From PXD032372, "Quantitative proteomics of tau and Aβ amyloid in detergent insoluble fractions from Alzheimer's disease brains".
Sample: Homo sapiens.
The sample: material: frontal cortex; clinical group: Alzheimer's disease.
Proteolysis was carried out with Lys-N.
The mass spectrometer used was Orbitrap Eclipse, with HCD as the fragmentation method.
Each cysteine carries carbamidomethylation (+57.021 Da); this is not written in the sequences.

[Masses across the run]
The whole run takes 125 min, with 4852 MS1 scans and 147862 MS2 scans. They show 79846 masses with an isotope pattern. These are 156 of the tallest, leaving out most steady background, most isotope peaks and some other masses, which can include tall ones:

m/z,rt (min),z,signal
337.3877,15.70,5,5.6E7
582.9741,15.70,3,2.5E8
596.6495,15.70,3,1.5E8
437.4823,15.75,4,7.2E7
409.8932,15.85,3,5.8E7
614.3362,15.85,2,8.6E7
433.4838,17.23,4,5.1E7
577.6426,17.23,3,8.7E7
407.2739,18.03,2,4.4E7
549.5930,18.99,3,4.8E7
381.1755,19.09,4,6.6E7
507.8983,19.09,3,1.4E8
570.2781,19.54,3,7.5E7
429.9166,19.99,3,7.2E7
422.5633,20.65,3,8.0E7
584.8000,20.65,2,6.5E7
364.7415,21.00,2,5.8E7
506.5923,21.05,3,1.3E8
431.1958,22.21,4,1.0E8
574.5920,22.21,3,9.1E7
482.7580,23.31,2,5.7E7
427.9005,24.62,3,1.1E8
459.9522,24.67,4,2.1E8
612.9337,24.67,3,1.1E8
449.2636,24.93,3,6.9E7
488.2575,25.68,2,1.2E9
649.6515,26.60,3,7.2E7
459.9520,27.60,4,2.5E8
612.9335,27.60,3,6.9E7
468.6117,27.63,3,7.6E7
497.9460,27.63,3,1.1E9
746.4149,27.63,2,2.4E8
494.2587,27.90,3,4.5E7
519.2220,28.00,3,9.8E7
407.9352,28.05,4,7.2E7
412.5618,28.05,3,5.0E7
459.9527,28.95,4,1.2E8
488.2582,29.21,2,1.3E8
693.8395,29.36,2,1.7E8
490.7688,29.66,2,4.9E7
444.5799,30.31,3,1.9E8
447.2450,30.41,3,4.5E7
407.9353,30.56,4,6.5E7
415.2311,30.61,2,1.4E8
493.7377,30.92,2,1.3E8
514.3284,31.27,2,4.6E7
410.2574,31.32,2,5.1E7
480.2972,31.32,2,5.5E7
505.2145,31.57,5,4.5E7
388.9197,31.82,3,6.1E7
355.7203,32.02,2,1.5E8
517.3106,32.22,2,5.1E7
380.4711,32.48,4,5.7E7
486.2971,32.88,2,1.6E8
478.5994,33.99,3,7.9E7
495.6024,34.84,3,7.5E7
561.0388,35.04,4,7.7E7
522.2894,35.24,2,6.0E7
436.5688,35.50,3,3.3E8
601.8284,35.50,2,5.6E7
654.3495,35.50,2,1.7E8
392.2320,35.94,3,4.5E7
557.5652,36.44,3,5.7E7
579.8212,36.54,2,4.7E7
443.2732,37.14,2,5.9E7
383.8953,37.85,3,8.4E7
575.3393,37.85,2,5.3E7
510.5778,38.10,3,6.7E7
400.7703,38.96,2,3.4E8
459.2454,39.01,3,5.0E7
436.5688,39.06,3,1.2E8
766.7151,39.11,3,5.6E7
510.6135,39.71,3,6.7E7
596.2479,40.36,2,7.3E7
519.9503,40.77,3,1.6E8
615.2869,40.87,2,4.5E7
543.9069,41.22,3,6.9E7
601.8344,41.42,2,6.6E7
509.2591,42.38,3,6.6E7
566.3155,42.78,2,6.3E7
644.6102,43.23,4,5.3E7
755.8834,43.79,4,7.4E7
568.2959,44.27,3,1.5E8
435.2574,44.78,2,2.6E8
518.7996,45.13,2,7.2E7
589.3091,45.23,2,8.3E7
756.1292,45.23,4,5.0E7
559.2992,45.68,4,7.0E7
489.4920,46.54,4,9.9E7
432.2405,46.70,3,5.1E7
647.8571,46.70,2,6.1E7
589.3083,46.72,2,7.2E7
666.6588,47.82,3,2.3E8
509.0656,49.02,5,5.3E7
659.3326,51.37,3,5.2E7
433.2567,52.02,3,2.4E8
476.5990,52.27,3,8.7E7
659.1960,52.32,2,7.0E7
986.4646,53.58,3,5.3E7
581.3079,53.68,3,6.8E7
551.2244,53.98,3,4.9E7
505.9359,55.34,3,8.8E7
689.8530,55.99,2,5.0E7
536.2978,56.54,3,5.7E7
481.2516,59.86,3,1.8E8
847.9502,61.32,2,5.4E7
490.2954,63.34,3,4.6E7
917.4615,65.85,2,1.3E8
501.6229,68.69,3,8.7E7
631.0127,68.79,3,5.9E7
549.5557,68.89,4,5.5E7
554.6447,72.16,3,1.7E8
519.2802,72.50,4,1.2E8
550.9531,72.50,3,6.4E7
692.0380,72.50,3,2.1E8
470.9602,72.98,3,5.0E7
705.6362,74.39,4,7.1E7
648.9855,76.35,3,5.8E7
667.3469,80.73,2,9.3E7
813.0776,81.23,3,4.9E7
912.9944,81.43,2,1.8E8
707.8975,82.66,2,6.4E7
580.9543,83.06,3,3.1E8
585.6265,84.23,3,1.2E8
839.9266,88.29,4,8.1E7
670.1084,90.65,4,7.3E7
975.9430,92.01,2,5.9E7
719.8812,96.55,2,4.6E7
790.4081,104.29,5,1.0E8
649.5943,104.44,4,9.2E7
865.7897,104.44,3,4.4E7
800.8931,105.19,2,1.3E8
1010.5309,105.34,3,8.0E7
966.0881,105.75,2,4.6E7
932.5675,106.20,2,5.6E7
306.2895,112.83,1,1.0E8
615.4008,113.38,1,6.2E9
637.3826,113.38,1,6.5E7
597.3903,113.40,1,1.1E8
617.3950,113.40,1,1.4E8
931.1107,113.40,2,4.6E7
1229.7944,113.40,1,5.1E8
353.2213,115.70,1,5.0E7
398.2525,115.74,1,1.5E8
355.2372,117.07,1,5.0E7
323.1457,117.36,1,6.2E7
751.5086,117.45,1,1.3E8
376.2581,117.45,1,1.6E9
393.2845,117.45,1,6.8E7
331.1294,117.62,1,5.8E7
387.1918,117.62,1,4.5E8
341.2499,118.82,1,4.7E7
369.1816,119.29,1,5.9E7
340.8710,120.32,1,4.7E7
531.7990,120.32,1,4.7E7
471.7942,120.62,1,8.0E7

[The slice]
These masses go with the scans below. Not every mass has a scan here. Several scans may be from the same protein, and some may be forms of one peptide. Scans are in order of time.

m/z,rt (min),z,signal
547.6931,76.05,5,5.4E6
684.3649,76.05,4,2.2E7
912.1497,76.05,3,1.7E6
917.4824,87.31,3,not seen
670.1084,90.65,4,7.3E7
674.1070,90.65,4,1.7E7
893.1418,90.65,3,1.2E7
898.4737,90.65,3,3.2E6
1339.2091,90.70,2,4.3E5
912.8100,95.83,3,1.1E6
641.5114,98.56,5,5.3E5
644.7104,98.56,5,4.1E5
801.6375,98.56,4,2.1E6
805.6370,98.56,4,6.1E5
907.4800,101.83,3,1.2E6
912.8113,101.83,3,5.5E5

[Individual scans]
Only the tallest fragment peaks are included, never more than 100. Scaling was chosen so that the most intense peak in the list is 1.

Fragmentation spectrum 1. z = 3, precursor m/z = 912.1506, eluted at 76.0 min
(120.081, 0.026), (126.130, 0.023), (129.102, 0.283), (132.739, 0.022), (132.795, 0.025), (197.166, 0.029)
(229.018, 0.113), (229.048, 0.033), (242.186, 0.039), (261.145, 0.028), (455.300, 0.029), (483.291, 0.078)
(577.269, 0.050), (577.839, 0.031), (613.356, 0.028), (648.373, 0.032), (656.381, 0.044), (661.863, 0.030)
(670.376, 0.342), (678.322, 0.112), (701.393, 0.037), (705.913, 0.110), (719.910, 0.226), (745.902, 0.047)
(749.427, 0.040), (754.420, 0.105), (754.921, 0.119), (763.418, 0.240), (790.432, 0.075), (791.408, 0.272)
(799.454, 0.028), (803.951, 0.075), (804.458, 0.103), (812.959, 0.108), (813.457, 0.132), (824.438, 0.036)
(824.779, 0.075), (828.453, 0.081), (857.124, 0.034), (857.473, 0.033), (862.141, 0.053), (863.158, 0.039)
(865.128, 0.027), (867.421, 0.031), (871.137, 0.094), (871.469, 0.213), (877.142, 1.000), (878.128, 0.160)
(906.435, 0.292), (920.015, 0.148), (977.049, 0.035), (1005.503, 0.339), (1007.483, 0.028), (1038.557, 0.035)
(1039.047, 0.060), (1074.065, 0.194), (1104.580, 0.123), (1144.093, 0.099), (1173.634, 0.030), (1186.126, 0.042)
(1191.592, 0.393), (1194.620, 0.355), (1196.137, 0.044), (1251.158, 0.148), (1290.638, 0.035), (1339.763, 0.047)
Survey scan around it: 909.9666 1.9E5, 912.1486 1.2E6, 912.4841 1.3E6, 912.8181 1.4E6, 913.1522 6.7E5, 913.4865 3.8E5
Best candidate: GKLTGMAFRVPTANVSVVDLTCRLE (90%)
Protein: Glyceraldehyde-3-phosphate dehydrogenase (GAPDH, P04406)
What each peak is: 1191.592 y10; 1005.503 y8; 906.435 y7; 791.408 y6; 763.418 b15-H2O^2; 1074.065 y19^2; 1104.580 y9; 678.322 y5; 577.269 y4; 1038.557 y18^2; 261.145 y2; 120.081 imm F

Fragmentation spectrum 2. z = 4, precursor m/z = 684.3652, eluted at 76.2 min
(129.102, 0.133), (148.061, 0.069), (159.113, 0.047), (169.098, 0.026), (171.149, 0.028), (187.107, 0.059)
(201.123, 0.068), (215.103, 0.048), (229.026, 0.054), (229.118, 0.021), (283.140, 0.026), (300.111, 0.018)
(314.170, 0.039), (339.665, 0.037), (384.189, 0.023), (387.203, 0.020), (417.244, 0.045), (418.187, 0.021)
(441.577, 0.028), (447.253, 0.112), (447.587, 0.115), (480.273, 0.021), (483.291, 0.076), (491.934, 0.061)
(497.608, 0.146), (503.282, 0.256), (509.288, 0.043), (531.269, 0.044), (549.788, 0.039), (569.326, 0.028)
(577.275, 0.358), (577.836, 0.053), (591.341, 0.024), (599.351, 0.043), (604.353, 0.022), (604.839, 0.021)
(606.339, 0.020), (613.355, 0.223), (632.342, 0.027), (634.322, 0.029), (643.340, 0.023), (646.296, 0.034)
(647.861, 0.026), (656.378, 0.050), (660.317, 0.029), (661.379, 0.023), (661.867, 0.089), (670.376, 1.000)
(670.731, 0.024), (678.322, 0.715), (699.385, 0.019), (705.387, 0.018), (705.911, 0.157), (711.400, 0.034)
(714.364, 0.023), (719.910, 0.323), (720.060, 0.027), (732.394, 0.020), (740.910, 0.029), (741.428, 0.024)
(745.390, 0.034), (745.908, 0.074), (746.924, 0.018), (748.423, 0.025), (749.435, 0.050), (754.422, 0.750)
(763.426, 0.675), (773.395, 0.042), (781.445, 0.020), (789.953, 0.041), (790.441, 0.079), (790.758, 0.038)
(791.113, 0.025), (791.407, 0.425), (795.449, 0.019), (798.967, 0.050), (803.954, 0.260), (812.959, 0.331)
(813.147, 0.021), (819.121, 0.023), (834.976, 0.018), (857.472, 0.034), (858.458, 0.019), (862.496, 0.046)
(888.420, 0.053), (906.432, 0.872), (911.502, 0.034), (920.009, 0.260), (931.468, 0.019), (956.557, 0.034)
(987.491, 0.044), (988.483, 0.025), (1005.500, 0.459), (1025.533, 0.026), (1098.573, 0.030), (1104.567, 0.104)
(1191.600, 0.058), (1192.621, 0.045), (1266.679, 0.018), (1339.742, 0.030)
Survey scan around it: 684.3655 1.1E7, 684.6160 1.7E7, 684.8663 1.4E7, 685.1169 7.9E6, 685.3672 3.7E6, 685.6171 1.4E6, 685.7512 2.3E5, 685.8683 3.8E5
The same neutral mass as scan 1, at another charge and at about the same time. The peaks in common include that scan's y4, y5, y6, y7, y8, y9 and y10.
Best candidate: GKLTGMAFRVPTANVSVVDLTCRLE (90%)
Protein: Glyceraldehyde-3-phosphate dehydrogenase (GAPDH, P04406)
What each peak is: 906.432 y7; 678.322 y5; 1005.500 y8; 791.407 y6; 577.275 y4; 1104.567 y9; 148.061 y1; 1191.600 y10; 888.420 y7-H2O; 417.244 y3; 531.269 internal LTCR; 987.491 y8-H2O; 773.395 b22^3; 314.170 internal VVD; 339.665 y5^2; 660.317 y5-H2O; 720.060 b21^3; 169.098 b2-NH3; 988.483 y8-NH3; 384.189 internal PTAN; 418.187 internal TCR; 387.203 y6-H2O^2

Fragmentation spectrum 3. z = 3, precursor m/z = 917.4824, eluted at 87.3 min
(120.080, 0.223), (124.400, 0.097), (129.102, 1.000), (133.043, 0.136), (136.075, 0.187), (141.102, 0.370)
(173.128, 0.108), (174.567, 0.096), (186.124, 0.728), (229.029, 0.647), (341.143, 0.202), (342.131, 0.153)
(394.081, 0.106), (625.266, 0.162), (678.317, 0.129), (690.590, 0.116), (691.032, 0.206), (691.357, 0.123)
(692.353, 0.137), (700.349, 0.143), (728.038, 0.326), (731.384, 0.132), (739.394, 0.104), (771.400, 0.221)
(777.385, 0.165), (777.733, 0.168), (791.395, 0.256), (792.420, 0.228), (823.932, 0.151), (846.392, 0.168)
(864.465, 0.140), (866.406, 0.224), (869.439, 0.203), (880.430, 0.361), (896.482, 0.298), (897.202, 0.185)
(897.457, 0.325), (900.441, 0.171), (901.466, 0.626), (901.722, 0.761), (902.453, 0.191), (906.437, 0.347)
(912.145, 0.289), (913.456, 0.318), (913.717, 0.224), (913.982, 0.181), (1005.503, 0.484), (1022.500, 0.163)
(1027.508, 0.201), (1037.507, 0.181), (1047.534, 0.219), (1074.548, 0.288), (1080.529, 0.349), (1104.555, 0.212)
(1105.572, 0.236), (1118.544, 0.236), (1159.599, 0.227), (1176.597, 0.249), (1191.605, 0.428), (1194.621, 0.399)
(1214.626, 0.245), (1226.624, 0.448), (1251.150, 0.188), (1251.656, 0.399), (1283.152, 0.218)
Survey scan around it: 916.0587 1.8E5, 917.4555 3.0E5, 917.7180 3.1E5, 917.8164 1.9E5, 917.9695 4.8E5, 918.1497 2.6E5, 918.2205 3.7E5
Against scan 2, the neutral mass is about 15.99 Da heavier. Recurring here: that scan's y5, y6, y7, y8, y9 and y10.
Best candidate: GKLTGM(ox)AFRVPTANVSVVDLTCRLE (90%)
Protein: Glyceraldehyde-3-phosphate dehydrogenase (GAPDH, P04406)
What each peak is: 186.124 b2; 1005.503 y8; 1226.624 y22^2; 1191.605 y10; 1251.656 y23-CH4SO^2 M+1; 1194.621 y22-CH4SO^2; 141.102 b3-H2O^2; 906.437 y7; 791.395 y6; 120.080 imm F; 1283.152 y23^2; 1104.555 y9; 1251.150 y23-CH4SO^2; 823.932 b16^2; 864.465 b17-H2O^2; 133.043 imm C(cam); 678.317 y5

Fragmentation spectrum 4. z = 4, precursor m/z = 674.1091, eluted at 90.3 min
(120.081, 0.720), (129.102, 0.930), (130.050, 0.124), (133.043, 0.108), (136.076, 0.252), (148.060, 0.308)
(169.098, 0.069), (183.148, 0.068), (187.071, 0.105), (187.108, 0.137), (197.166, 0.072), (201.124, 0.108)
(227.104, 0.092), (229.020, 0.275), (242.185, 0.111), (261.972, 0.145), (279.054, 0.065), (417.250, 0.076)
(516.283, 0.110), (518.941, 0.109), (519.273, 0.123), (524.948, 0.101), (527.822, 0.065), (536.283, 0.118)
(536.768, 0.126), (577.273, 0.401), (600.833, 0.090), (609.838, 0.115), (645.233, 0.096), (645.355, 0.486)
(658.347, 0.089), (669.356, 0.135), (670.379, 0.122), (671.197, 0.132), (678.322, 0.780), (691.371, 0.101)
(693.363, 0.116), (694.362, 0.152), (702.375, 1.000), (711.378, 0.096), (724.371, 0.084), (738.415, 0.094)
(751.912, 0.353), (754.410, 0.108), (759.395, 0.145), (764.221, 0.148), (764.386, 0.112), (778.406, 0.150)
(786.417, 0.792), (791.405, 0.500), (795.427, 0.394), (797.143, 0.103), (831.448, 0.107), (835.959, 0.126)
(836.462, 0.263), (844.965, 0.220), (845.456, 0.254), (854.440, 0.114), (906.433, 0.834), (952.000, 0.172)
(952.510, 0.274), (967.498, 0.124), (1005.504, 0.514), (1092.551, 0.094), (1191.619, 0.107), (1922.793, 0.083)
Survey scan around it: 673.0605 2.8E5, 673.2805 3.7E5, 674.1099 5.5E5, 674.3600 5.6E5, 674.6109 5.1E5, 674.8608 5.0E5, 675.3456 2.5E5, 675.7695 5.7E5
Relative to scan 3, this peptide measures about 57.02 Da lighter. Shared peaks include that scan's y5, y6, y7, y8 and y10. Shifted by that mass, divided by the ion's charge: that scan's b16^2 to 795.427 (b15^2 here).
Best candidate: KLTGM(ox)AFRVPTANVSVVDLTCRLE (99%)
Protein: Glyceraldehyde-3-phosphate dehydrogenase (GAPDH, P04406)
What each peak is: 702.375 b13^2; 906.433 y7; 786.417 b15-H2O^2; 678.322 y5; 120.081 imm F; 1005.504 y8; 791.405 y6; 645.355 b12^2; 577.273 y4; 795.427 b15^2; 751.912 b14^2; 148.060 y1; 952.510 b18^2 M+1; 844.965 b16^2; 952.000 b18^2; 187.108 internal VS; 835.959 b16-H2O^2; 130.050 y1-H2O; 693.363 b13-H2O^2; 609.838 b11^2; 242.185 b2; 133.043 imm C(cam); 1191.619 y10; 600.833 b11-H2O^2; 417.250 y3; 169.098 internal VS-H2O

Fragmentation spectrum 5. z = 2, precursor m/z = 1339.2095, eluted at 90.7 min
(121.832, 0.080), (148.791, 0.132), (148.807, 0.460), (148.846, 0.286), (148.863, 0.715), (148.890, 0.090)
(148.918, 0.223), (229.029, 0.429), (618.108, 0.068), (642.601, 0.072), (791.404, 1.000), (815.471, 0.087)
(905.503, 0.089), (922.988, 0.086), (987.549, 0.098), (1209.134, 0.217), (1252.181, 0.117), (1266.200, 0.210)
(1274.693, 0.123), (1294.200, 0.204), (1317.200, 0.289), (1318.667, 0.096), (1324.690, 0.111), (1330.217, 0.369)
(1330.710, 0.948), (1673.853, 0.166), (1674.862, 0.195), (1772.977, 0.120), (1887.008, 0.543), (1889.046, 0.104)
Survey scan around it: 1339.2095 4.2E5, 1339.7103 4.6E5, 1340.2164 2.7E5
Best candidate: KLTGMAFRVPTANVSVVDLTCRLE (60%); alternatively none of these (40%)
Protein: Glyceraldehyde-3-phosphate dehydrogenase (GAPDH, P04406), if the peptide is right
What each peak is: 791.404 y6; 1330.710 precursor-NH3^2; 1887.008 b18; 1330.217 precursor-H2O^2; 1209.134 b22^2; 1674.862 y15 M+1; 1673.853 y15; 987.549 b9-NH3; 905.503 b8

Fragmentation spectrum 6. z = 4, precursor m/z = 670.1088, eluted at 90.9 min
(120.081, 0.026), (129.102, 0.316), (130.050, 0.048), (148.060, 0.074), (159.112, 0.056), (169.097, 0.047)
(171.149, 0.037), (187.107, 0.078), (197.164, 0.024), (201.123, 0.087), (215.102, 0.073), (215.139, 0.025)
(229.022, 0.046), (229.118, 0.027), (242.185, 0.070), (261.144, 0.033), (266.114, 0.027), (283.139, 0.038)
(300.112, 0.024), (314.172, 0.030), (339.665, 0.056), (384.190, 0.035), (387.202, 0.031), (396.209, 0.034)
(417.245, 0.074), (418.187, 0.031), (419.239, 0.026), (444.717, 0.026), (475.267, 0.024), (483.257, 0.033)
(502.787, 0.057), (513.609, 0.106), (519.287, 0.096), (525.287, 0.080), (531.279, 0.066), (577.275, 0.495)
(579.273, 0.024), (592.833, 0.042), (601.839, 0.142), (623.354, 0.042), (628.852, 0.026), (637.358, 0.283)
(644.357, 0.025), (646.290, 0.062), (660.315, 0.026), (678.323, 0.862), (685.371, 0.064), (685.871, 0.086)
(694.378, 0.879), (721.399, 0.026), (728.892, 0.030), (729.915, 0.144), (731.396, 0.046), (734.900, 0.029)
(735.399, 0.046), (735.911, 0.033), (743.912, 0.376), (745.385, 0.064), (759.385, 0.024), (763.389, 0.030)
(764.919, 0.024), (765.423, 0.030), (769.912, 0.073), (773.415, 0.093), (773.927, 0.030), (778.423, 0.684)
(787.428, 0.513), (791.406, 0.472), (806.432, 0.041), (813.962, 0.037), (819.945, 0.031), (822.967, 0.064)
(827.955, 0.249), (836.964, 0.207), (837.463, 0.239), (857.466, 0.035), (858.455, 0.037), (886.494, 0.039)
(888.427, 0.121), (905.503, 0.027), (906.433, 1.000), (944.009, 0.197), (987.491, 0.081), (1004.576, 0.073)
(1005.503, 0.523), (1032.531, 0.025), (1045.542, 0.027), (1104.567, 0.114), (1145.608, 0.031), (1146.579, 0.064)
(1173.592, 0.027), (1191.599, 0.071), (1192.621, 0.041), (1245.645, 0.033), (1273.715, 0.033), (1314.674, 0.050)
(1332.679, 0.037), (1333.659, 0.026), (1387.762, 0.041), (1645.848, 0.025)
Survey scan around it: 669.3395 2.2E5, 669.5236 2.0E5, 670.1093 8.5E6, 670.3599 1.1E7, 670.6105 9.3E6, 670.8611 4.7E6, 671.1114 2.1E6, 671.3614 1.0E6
Relative to scan 4, this peptide measures about 16.00 Da lighter. Shared peaks include that scan's y1, y3, y4, y5, y6, y7, y8 and y10. Moved by the same mass, divided by the ion's charge: that scan's b11^2 to 601.839, b12^2 to 637.358, b13^2 to 694.378, b14^2 to 743.912, b15^2 to 787.428.
Best candidate: KLTGMAFRVPTANVSVVDLTCRLE (99%)
Protein: Glyceraldehyde-3-phosphate dehydrogenase (GAPDH, P04406)
What each peak is: 906.433 y7; 694.378 b13^2; 678.323 y5; 778.423 b15-H2O^2; 1005.503 y8; 787.428 b15^2; 577.275 y4; 791.406 y6; 743.912 b14^2; 637.358 b12^2; 827.955 b16-H2O^2; 837.463 b16^2 M+1; 836.964 b16^2; 944.009 b18^2; 601.839 b11^2; 888.427 y7-H2O; 1104.567 y9; 201.123 internal DL-CO; 685.871 b13-NH3^2; 987.491 y8-H2O; 525.287 b15^3; 187.107 internal VS; 148.060 y1; 417.245 y3; 1004.576 b9; 215.102 internal VD; 1191.599 y10; 242.185 b2; 685.371 b13-H2O^2; 502.787 b9^2; 339.665 y5^2; 159.112 internal VS-CO; 130.050 y1-H2O; 169.097 internal VS-H2O; 731.396 b7-H2O; 735.399 b14-NH3^2; 592.833 b11-H2O^2; 1387.762 b13; 806.432 b22^3; 886.494 b17^2; 396.209 y6^2; 1273.715 b12; 261.144 y2; 483.257 internal PTANV; 418.187 internal TCR; 387.202 y6-H2O^2; 314.172 internal VVD; 734.900 b14-H2O^2; 229.118 internal DL; 1173.592 y10-H2O; 905.503 b8; 120.081 imm F; 660.315 y5-H2O; 444.717 y7-H2O^2; 215.139 internal LT

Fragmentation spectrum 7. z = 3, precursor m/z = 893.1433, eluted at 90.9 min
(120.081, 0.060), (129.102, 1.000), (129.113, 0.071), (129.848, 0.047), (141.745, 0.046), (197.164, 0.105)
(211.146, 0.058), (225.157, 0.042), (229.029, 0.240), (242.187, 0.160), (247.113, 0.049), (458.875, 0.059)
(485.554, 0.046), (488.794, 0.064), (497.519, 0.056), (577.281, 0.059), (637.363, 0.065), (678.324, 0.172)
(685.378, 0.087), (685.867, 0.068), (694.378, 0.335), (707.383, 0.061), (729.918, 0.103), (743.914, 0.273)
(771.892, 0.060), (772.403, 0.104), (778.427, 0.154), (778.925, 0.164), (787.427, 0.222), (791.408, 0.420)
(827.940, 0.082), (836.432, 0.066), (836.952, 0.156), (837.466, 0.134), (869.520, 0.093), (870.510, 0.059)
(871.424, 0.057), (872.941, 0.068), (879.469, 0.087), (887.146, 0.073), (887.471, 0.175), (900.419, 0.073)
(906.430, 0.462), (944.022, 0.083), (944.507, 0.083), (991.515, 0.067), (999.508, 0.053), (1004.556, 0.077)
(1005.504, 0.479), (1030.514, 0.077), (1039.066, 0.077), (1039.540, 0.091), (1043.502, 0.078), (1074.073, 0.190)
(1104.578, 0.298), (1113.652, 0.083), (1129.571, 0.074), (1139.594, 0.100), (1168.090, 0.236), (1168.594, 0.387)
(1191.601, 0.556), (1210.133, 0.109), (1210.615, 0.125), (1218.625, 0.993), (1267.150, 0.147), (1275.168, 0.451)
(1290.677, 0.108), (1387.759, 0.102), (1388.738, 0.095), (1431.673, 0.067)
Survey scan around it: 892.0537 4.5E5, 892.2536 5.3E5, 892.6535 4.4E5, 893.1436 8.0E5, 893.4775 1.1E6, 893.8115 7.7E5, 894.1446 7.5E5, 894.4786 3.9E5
The same neutral mass as scan 6, at another charge and at about the same time. Recurring here: that scan's b18^2, y4, y5, y6, y7, y8, y9 and y10.
Best candidate: KLTGMAFRVPTANVSVVDLTCRLE (99%)
Protein: Glyceraldehyde-3-phosphate dehydrogenase (GAPDH, P04406)
What each peak is: 1218.625 y22^2; 1191.601 y10; 1005.504 y8; 906.430 y7; 1275.168 y23^2; 791.408 y6; 1168.594 y21^2 M+1; 694.378 b13^2; 1104.578 y9; 743.914 b14^2; 1168.090 y21^2; 787.427 b15^2; 1074.073 y19^2; 887.471 precursor-NH3^3; 678.324 y5; 778.925 b15-NH3^2; 242.187 b2; 836.952 b16^2; 778.427 b15-H2O^2; 1210.133 y22-NH3^2; 1290.677 y11; 1387.759 b13; 1139.594 y20^2; 685.378 b13-H2O^2; 944.022 b18^2; 1004.556 b9; 887.146 precursor-H2O^3; 129.113 imm R; 685.867 b13-NH3^2; 637.363 b12^2; 120.081 imm F; 577.281 y4; 225.157 b2-NH3

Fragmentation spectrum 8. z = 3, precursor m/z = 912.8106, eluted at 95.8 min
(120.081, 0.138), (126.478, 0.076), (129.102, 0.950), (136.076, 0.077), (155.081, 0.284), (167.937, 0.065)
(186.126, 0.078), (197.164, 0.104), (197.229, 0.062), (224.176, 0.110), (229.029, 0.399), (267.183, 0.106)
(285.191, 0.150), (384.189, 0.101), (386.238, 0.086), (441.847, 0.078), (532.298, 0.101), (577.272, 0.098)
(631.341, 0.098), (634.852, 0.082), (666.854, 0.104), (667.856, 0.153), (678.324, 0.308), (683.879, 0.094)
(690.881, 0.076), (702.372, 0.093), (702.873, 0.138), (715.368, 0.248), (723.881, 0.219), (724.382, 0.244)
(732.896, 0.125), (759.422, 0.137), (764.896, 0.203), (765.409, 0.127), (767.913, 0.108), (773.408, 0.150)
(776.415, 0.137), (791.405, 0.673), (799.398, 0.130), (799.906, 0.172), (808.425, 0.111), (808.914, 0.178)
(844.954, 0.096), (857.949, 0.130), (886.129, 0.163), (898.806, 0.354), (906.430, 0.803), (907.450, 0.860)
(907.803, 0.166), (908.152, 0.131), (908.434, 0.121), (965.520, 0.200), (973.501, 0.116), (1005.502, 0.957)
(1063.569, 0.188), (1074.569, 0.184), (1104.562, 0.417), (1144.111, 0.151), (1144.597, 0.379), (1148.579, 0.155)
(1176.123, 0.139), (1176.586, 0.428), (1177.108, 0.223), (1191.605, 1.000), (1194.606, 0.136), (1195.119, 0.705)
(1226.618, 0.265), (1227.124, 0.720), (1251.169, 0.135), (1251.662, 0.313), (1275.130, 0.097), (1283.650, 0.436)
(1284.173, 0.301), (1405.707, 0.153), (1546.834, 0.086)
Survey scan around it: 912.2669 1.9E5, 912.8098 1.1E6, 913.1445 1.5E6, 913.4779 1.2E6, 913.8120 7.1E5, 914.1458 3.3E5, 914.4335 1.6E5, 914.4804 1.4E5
Against scan 4, this peptide measures about 43.00 Da heavier. Shared peaks include scan 4's y4, y5, y6, y7, y8 and y10. Moved by the same mass, divided by the ion's charge: that scan's b2 to 285.191, b11^2 to 631.341, b12^2 to 666.854, b13^2 to 723.881, b14^2 to 773.408.
Best candidate: (carb)-KLTGM(ox)AFRVPTANVSVVDLTCRLE (50%); alternatively none of these (50%)
Protein: Glyceraldehyde-3-phosphate dehydrogenase (GAPDH, P04406), if the peptide is right
What each peak is: 1191.605 y10; 1005.502 y8; 906.430 y7; 1227.124 y22^2 M+1; 791.405 y6; 1104.562 y9; 678.324 y5; 1226.618 y22^2; 715.368 b13-NH3^2; 724.382 b13^2 M+1; 723.881 b13^2; 764.896 b14-NH3^2; 1063.569 b9; 773.408 b14^2; 285.191 b2; 702.873 y12^2; 120.081 imm F; 857.949 b16-NH3^2; 973.501 b18^2; 808.425 b15-NH3^2; 267.183 b2-H2O; 666.854 b12^2; 384.189 internal PTAN; 532.298 b9^2; 577.272 y4; 631.341 b11^2; 386.238 b3

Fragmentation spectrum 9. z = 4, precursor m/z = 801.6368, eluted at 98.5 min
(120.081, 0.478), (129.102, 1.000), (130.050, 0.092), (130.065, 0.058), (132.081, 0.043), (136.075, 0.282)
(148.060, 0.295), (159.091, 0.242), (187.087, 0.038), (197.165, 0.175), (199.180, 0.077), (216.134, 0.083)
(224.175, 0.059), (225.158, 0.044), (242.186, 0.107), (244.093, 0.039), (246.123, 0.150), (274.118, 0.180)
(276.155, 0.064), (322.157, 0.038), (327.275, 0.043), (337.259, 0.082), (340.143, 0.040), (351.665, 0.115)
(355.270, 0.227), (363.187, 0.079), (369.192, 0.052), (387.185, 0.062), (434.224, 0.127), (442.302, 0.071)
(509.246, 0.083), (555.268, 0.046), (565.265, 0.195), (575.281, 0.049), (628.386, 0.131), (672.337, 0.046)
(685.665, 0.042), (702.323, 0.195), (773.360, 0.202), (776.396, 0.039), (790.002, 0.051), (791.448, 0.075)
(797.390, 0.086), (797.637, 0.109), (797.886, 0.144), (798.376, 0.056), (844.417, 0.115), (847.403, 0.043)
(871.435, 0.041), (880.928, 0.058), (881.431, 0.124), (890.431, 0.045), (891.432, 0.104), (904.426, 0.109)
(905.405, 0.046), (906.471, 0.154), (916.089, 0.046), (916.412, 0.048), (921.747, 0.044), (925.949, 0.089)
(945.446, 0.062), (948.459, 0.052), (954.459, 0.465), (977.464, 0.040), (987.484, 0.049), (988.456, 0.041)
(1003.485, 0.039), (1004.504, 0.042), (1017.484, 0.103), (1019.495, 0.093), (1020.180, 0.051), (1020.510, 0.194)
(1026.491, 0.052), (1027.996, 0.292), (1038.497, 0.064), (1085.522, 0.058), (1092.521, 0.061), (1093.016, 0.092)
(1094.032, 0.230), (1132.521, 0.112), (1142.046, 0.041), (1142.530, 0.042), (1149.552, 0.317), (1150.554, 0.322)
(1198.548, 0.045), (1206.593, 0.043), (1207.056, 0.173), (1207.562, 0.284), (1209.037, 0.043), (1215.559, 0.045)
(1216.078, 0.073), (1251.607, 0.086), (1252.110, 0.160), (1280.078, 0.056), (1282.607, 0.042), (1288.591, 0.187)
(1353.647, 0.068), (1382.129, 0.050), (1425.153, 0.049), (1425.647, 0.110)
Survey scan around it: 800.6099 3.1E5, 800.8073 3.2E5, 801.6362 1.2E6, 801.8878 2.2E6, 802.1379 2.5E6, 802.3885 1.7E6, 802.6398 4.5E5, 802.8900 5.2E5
Best candidate: KLISWYDNEFGYSNRVVDLMAHMASKE (99%)
Protein: Glyceraldehyde-3-phosphate dehydrogenase (GAPDH, P04406)
What each peak is: 120.081 imm F; 954.459 y17^2; 1150.554 b9 M+1; 1149.552 b9; 148.060 y1; 1027.996 y18^2; 1207.562 y21^2 M+1; 136.075 imm Y; 159.091 imm W; 1094.032 b18^2; 355.270 b3; 773.360 y7; 702.323 y6; 565.265 y5; 1020.510 b8; 1288.591 y22^2; 274.118 internal SW; 1207.056 y21^2; 1252.110 b21^2 M+1; 906.471 b7; 246.123 internal SW-CO; 628.386 b5; 434.224 y4; 844.417 y15^2; 351.665 y6^2; 1132.521 y10; 242.186 b2; 1017.484 y9; 1019.495 b26^3; 1093.016 y19^2 M+1; 130.050 y1-H2O; 925.949 y16^2; 1251.607 b21^2; 216.134 internal SK; 509.246 y9^2; 337.259 b3-H2O; 363.187 y3; 791.448 b6; 442.302 b4; 1353.647 b11; 276.155 y2; 387.185 y7^2; 945.446 y17-H2O^2; 1092.521 y19^2; 224.175 b2-H2O; 1085.522 b18-NH3^2; 1280.078 y22-NH3^2; 575.281 b9^2; 225.158 b2-NH3; 327.275 a3; 685.665 y18^3; 1142.046 b19-NH3^2; 340.143 internal MAH; 244.093 internal NE; 1003.485 b8-NH3

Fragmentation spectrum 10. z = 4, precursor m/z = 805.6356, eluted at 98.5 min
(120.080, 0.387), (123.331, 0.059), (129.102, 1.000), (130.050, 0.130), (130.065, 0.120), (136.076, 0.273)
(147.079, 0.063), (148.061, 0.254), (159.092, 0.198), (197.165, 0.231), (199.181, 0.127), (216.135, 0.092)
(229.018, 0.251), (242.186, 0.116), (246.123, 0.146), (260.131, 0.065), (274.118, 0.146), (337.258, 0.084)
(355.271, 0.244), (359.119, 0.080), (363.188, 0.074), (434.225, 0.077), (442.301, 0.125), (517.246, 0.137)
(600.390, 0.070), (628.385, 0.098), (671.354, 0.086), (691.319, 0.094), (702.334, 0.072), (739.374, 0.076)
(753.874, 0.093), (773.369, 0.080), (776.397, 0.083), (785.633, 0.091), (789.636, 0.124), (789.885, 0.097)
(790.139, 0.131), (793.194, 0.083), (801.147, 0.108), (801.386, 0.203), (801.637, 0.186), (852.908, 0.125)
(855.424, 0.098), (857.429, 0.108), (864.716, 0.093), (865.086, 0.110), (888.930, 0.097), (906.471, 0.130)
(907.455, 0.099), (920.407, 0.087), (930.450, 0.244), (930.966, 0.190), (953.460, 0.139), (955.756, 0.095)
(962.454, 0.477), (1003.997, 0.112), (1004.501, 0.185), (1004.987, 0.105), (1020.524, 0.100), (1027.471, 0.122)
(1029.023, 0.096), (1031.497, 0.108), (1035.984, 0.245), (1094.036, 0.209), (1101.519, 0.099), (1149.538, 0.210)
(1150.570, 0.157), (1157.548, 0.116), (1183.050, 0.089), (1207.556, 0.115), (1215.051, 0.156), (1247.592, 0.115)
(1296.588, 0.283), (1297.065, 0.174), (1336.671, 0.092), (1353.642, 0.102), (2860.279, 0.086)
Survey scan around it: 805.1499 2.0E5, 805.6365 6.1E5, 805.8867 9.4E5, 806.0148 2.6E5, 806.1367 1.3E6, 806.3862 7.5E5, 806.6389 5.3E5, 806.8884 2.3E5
Compared with scan 9, this peptide measures about 16.00 Da heavier. Shared peaks include scan 9's b9, b11, b18^2, y1, y3, y4, y6 and y7. Shifted by that mass, divided by the ion's charge: scan 9's y9^2 to 517.246, y17^2 to 962.454, y18^2 to 1035.984, y21^2 to 1215.051, y22^2 to 1296.588.
Best candidate: KLISWYDNEFGYSNRVVDLM(ox)AHMASKE (98%)
Protein: Glyceraldehyde-3-phosphate dehydrogenase (GAPDH, P04406)
What each peak is: 962.454 y17^2; 120.080 imm F; 1296.588 y22^2; 136.076 imm Y; 148.061 y1; 1035.984 y18^2; 355.271 b3; 1149.538 b9; 1094.036 b18^2; 801.386 precursor-NH3^4; 159.092 imm W; 801.637 precursor-NH3^4 M+1; 1004.501 y18-CH4SO^2 M+1; 1150.570 b19^2; 1215.051 y21^2; 246.123 internal SW-CO; 274.118 internal SW; 953.460 y17-H2O^2; 517.246 y9^2; 790.139 precursor-CH4SO^4 M+2; 906.471 b7; 130.050 y1-H2O; 442.301 b4; 789.636 precursor-CH4SO^4; 1027.471 y18-NH3^2; 1157.548 y20^2; 242.186 b2; 1247.592 y11; 1003.997 y18-CH4SO^2; 801.147 precursor-H2O^4; 1353.642 b11; 1020.524 b8; 628.385 b5; 789.885 precursor-CH4SO^4 M+1; 955.756 y24^3; 864.716 y22^3; 216.135 internal SK; 1183.050 y21-CH4SO^2; 920.407 y8; 337.258 b3-H2O; 773.369 y7; 359.119 internal DNE; 434.225 y4; 363.188 y3; 702.334 y6; 600.390 a5

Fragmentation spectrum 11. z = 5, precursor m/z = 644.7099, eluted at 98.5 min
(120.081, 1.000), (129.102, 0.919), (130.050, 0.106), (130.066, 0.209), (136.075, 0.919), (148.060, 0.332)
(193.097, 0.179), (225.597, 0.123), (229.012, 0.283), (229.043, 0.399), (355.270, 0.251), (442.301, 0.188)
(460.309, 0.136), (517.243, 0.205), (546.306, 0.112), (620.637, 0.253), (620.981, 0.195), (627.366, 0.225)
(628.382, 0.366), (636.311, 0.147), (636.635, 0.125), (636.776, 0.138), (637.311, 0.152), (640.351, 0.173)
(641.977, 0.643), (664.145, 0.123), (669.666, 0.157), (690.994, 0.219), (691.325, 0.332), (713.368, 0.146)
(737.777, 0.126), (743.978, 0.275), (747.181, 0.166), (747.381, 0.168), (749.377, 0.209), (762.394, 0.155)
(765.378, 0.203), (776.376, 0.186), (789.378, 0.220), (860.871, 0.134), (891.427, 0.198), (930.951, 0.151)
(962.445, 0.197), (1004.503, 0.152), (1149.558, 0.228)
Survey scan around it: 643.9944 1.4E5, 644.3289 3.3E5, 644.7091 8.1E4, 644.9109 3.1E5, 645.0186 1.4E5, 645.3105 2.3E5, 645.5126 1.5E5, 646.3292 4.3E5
Same neutral mass as scan 10, at another charge and at about the same time. The peaks in common include scan 10's b3, b4, b5, b9, y1, y9^2 and y17^2.
Best candidate: KLISWYDNEFGYSNRVVDLM(ox)AHMASKE (55%); alternatively KLISWYDNEFGYSNRVVDLMAHM(ox)ASKE (35%)
Protein: Glyceraldehyde-3-phosphate dehydrogenase (GAPDH, P04406)
What each peak is, assuming the first: 120.081 imm F; 136.075 imm Y; 641.977 y17^3; 628.382 b5; 148.060 y1; 691.325 y18^3 M+1; 355.270 b3; 1149.558 b9; 690.994 y18^3; 130.066 y2-NH3^2; 517.243 y9^2; 962.445 y17^2; 442.301 b4; 130.050 y1-H2O

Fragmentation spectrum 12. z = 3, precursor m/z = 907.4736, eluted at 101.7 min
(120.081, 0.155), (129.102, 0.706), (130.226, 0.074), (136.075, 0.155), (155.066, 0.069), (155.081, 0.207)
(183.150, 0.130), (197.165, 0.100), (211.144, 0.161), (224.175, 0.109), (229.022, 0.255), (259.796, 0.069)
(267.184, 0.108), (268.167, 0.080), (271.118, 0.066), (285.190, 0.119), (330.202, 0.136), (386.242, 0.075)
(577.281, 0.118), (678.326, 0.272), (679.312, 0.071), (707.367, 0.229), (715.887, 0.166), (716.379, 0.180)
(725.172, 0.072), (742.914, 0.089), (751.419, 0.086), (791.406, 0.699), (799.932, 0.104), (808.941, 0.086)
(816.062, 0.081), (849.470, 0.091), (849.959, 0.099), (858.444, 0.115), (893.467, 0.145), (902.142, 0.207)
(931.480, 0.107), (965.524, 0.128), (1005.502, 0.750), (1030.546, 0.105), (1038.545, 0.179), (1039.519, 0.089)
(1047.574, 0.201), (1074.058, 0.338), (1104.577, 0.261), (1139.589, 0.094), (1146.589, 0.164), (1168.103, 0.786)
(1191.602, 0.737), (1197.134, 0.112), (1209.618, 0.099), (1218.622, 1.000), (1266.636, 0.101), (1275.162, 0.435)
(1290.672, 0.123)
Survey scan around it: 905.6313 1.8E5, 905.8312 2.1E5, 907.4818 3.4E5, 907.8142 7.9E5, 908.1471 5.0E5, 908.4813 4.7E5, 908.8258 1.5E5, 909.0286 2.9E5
Relative to scan 7, this peptide measures about 42.99 Da heavier. Recurring here: scan 7's y9, y10, y11, y19^2, y20^2, y21^2, y22^2 and y23^2. Shifted by that mass, divided by the ion's charge: scan 7's b13^2 to 715.887, b15^2 to 808.941, b18^2 to 965.524.
Best candidate: (carb)-KLTGMAFRVPTANVSVVDLTCRLE (85%); alternatively none of these (15%)
Protein: Glyceraldehyde-3-phosphate dehydrogenase (GAPDH, P04406)
What each peak is: 1218.622 y22^2; 1168.103 y21^2; 1005.502 y8; 1191.602 y10; 791.406 y6; 1275.162 y23^2; 1074.058 y19^2; 678.326 y5; 1104.577 y9; 707.367 b13-NH3^2; 1047.574 b9; 1038.545 y18^2; 715.887 b13^2; 120.081 imm F; 965.524 b18^2; 1290.672 y11; 285.190 b2; 577.281 y4; 267.184 b2-H2O; 931.480 b8-NH3; 1030.546 b9-NH3; 799.932 b15-H2O^2; 1266.636 y23-NH3^2; 849.959 b16-NH3^2; 1209.618 y22-H2O^2; 1139.589 y20^2; 849.470 b16-H2O^2; 808.941 b15^2; 268.167 b2-NH3; 386.242 b3

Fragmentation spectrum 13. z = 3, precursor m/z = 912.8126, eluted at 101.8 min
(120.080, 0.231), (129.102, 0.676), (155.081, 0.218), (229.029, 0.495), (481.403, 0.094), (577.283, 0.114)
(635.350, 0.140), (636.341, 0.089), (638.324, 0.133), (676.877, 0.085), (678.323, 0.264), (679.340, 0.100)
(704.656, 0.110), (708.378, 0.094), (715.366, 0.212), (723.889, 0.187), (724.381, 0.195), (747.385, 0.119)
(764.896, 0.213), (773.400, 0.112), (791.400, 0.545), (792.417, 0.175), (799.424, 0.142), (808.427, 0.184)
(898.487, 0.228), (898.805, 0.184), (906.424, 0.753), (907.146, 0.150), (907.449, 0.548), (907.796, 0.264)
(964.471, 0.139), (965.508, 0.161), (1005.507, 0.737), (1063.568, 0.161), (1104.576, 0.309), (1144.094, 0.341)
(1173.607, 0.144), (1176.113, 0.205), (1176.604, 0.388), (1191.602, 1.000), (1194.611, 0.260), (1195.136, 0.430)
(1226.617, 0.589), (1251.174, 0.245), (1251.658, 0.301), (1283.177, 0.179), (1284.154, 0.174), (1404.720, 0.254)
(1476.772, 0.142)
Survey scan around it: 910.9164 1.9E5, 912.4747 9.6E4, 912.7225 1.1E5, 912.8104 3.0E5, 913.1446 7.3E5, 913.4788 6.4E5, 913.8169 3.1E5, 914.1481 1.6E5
Relative to scan 12, the neutral mass is about 16.02 Da heavier. Recurring here: that scan's y4, y5, y6, y8, y9 and y10. Shifted by that mass, divided by the ion's charge: that scan's b9 to 1063.568, b13^2 to 723.889, y21^2 to 1176.113, y22^2 to 1226.617, y23^2 to 1283.177.
Best candidate: (carb)-KLTGM(ox)AFRVPTANVSVVDLTCRLE (60%); alternatively none of these (40%)
Protein: Glyceraldehyde-3-phosphate dehydrogenase (GAPDH, P04406), if the peptide is right
What each peak is: 1191.602 y10; 906.424 y7; 1005.507 y8; 1226.617 y22^2; 791.400 y6; 1144.094 y21-CH4SO^2; 1104.576 y9; 678.323 y5; 1404.720 y12; 120.080 imm F; 764.896 b14-NH3^2; 715.366 b13-NH3^2; 1176.113 y21^2; 723.889 b13^2; 808.427 b15-NH3^2; 1283.177 y23^2; 1063.568 b9; 907.146 precursor-NH3^3; 1173.607 y10-H2O; 577.283 y4; 773.400 b14^2

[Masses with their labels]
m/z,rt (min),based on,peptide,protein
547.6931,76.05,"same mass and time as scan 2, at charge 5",GKLTGMAFRVPTANVSVVDLTCRLE,GAPDH
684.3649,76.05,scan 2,GKLTGMAFRVPTANVSVVDLTCRLE,GAPDH
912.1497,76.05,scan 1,GKLTGMAFRVPTANVSVVDLTCRLE,GAPDH
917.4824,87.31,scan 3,GKLTGM(ox)AFRVPTANVSVVDLTCRLE,GAPDH
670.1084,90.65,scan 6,KLTGMAFRVPTANVSVVDLTCRLE,GAPDH
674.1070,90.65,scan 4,KLTGM(ox)AFRVPTANVSVVDLTCRLE,GAPDH
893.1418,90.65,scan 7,KLTGMAFRVPTANVSVVDLTCRLE,GAPDH
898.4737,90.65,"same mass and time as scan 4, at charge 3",KLTGM(ox)AFRVPTANVSVVDLTCRLE,GAPDH
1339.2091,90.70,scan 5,KLTGMAFRVPTANVSVVDLTCRLE (uncertain),"GAPDH, if the peptide is right"
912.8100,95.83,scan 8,(carb)-KLTGM(ox)AFRVPTANVSVVDLTCRLE (uncertain),"GAPDH, if the peptide is right"
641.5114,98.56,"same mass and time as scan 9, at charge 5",KLISWYDNEFGYSNRVVDLMAHMASKE,GAPDH
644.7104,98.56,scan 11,KLISWYDNEFGYSNRVVDLM(ox)AHMASKE (site uncertain),GAPDH
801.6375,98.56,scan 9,KLISWYDNEFGYSNRVVDLMAHMASKE,GAPDH
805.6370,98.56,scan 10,KLISWYDNEFGYSNRVVDLM(ox)AHMASKE,GAPDH
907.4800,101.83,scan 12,(carb)-KLTGMAFRVPTANVSVVDLTCRLE,GAPDH
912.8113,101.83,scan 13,(carb)-KLTGM(ox)AFRVPTANVSVVDLTCRLE (uncertain),"GAPDH, if the peptide is right"

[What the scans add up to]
- Scans 1, 2, 3, 4, 6, 7, 9, 10, 11 and 12: 3 peptides of Glyceraldehyde-3-phosphate dehydrogenase (GAPDH, P04406). These scans cover residues 226-250 and 309-335 of its 335 residues. Scans 5, 8 and 13 may belong here too.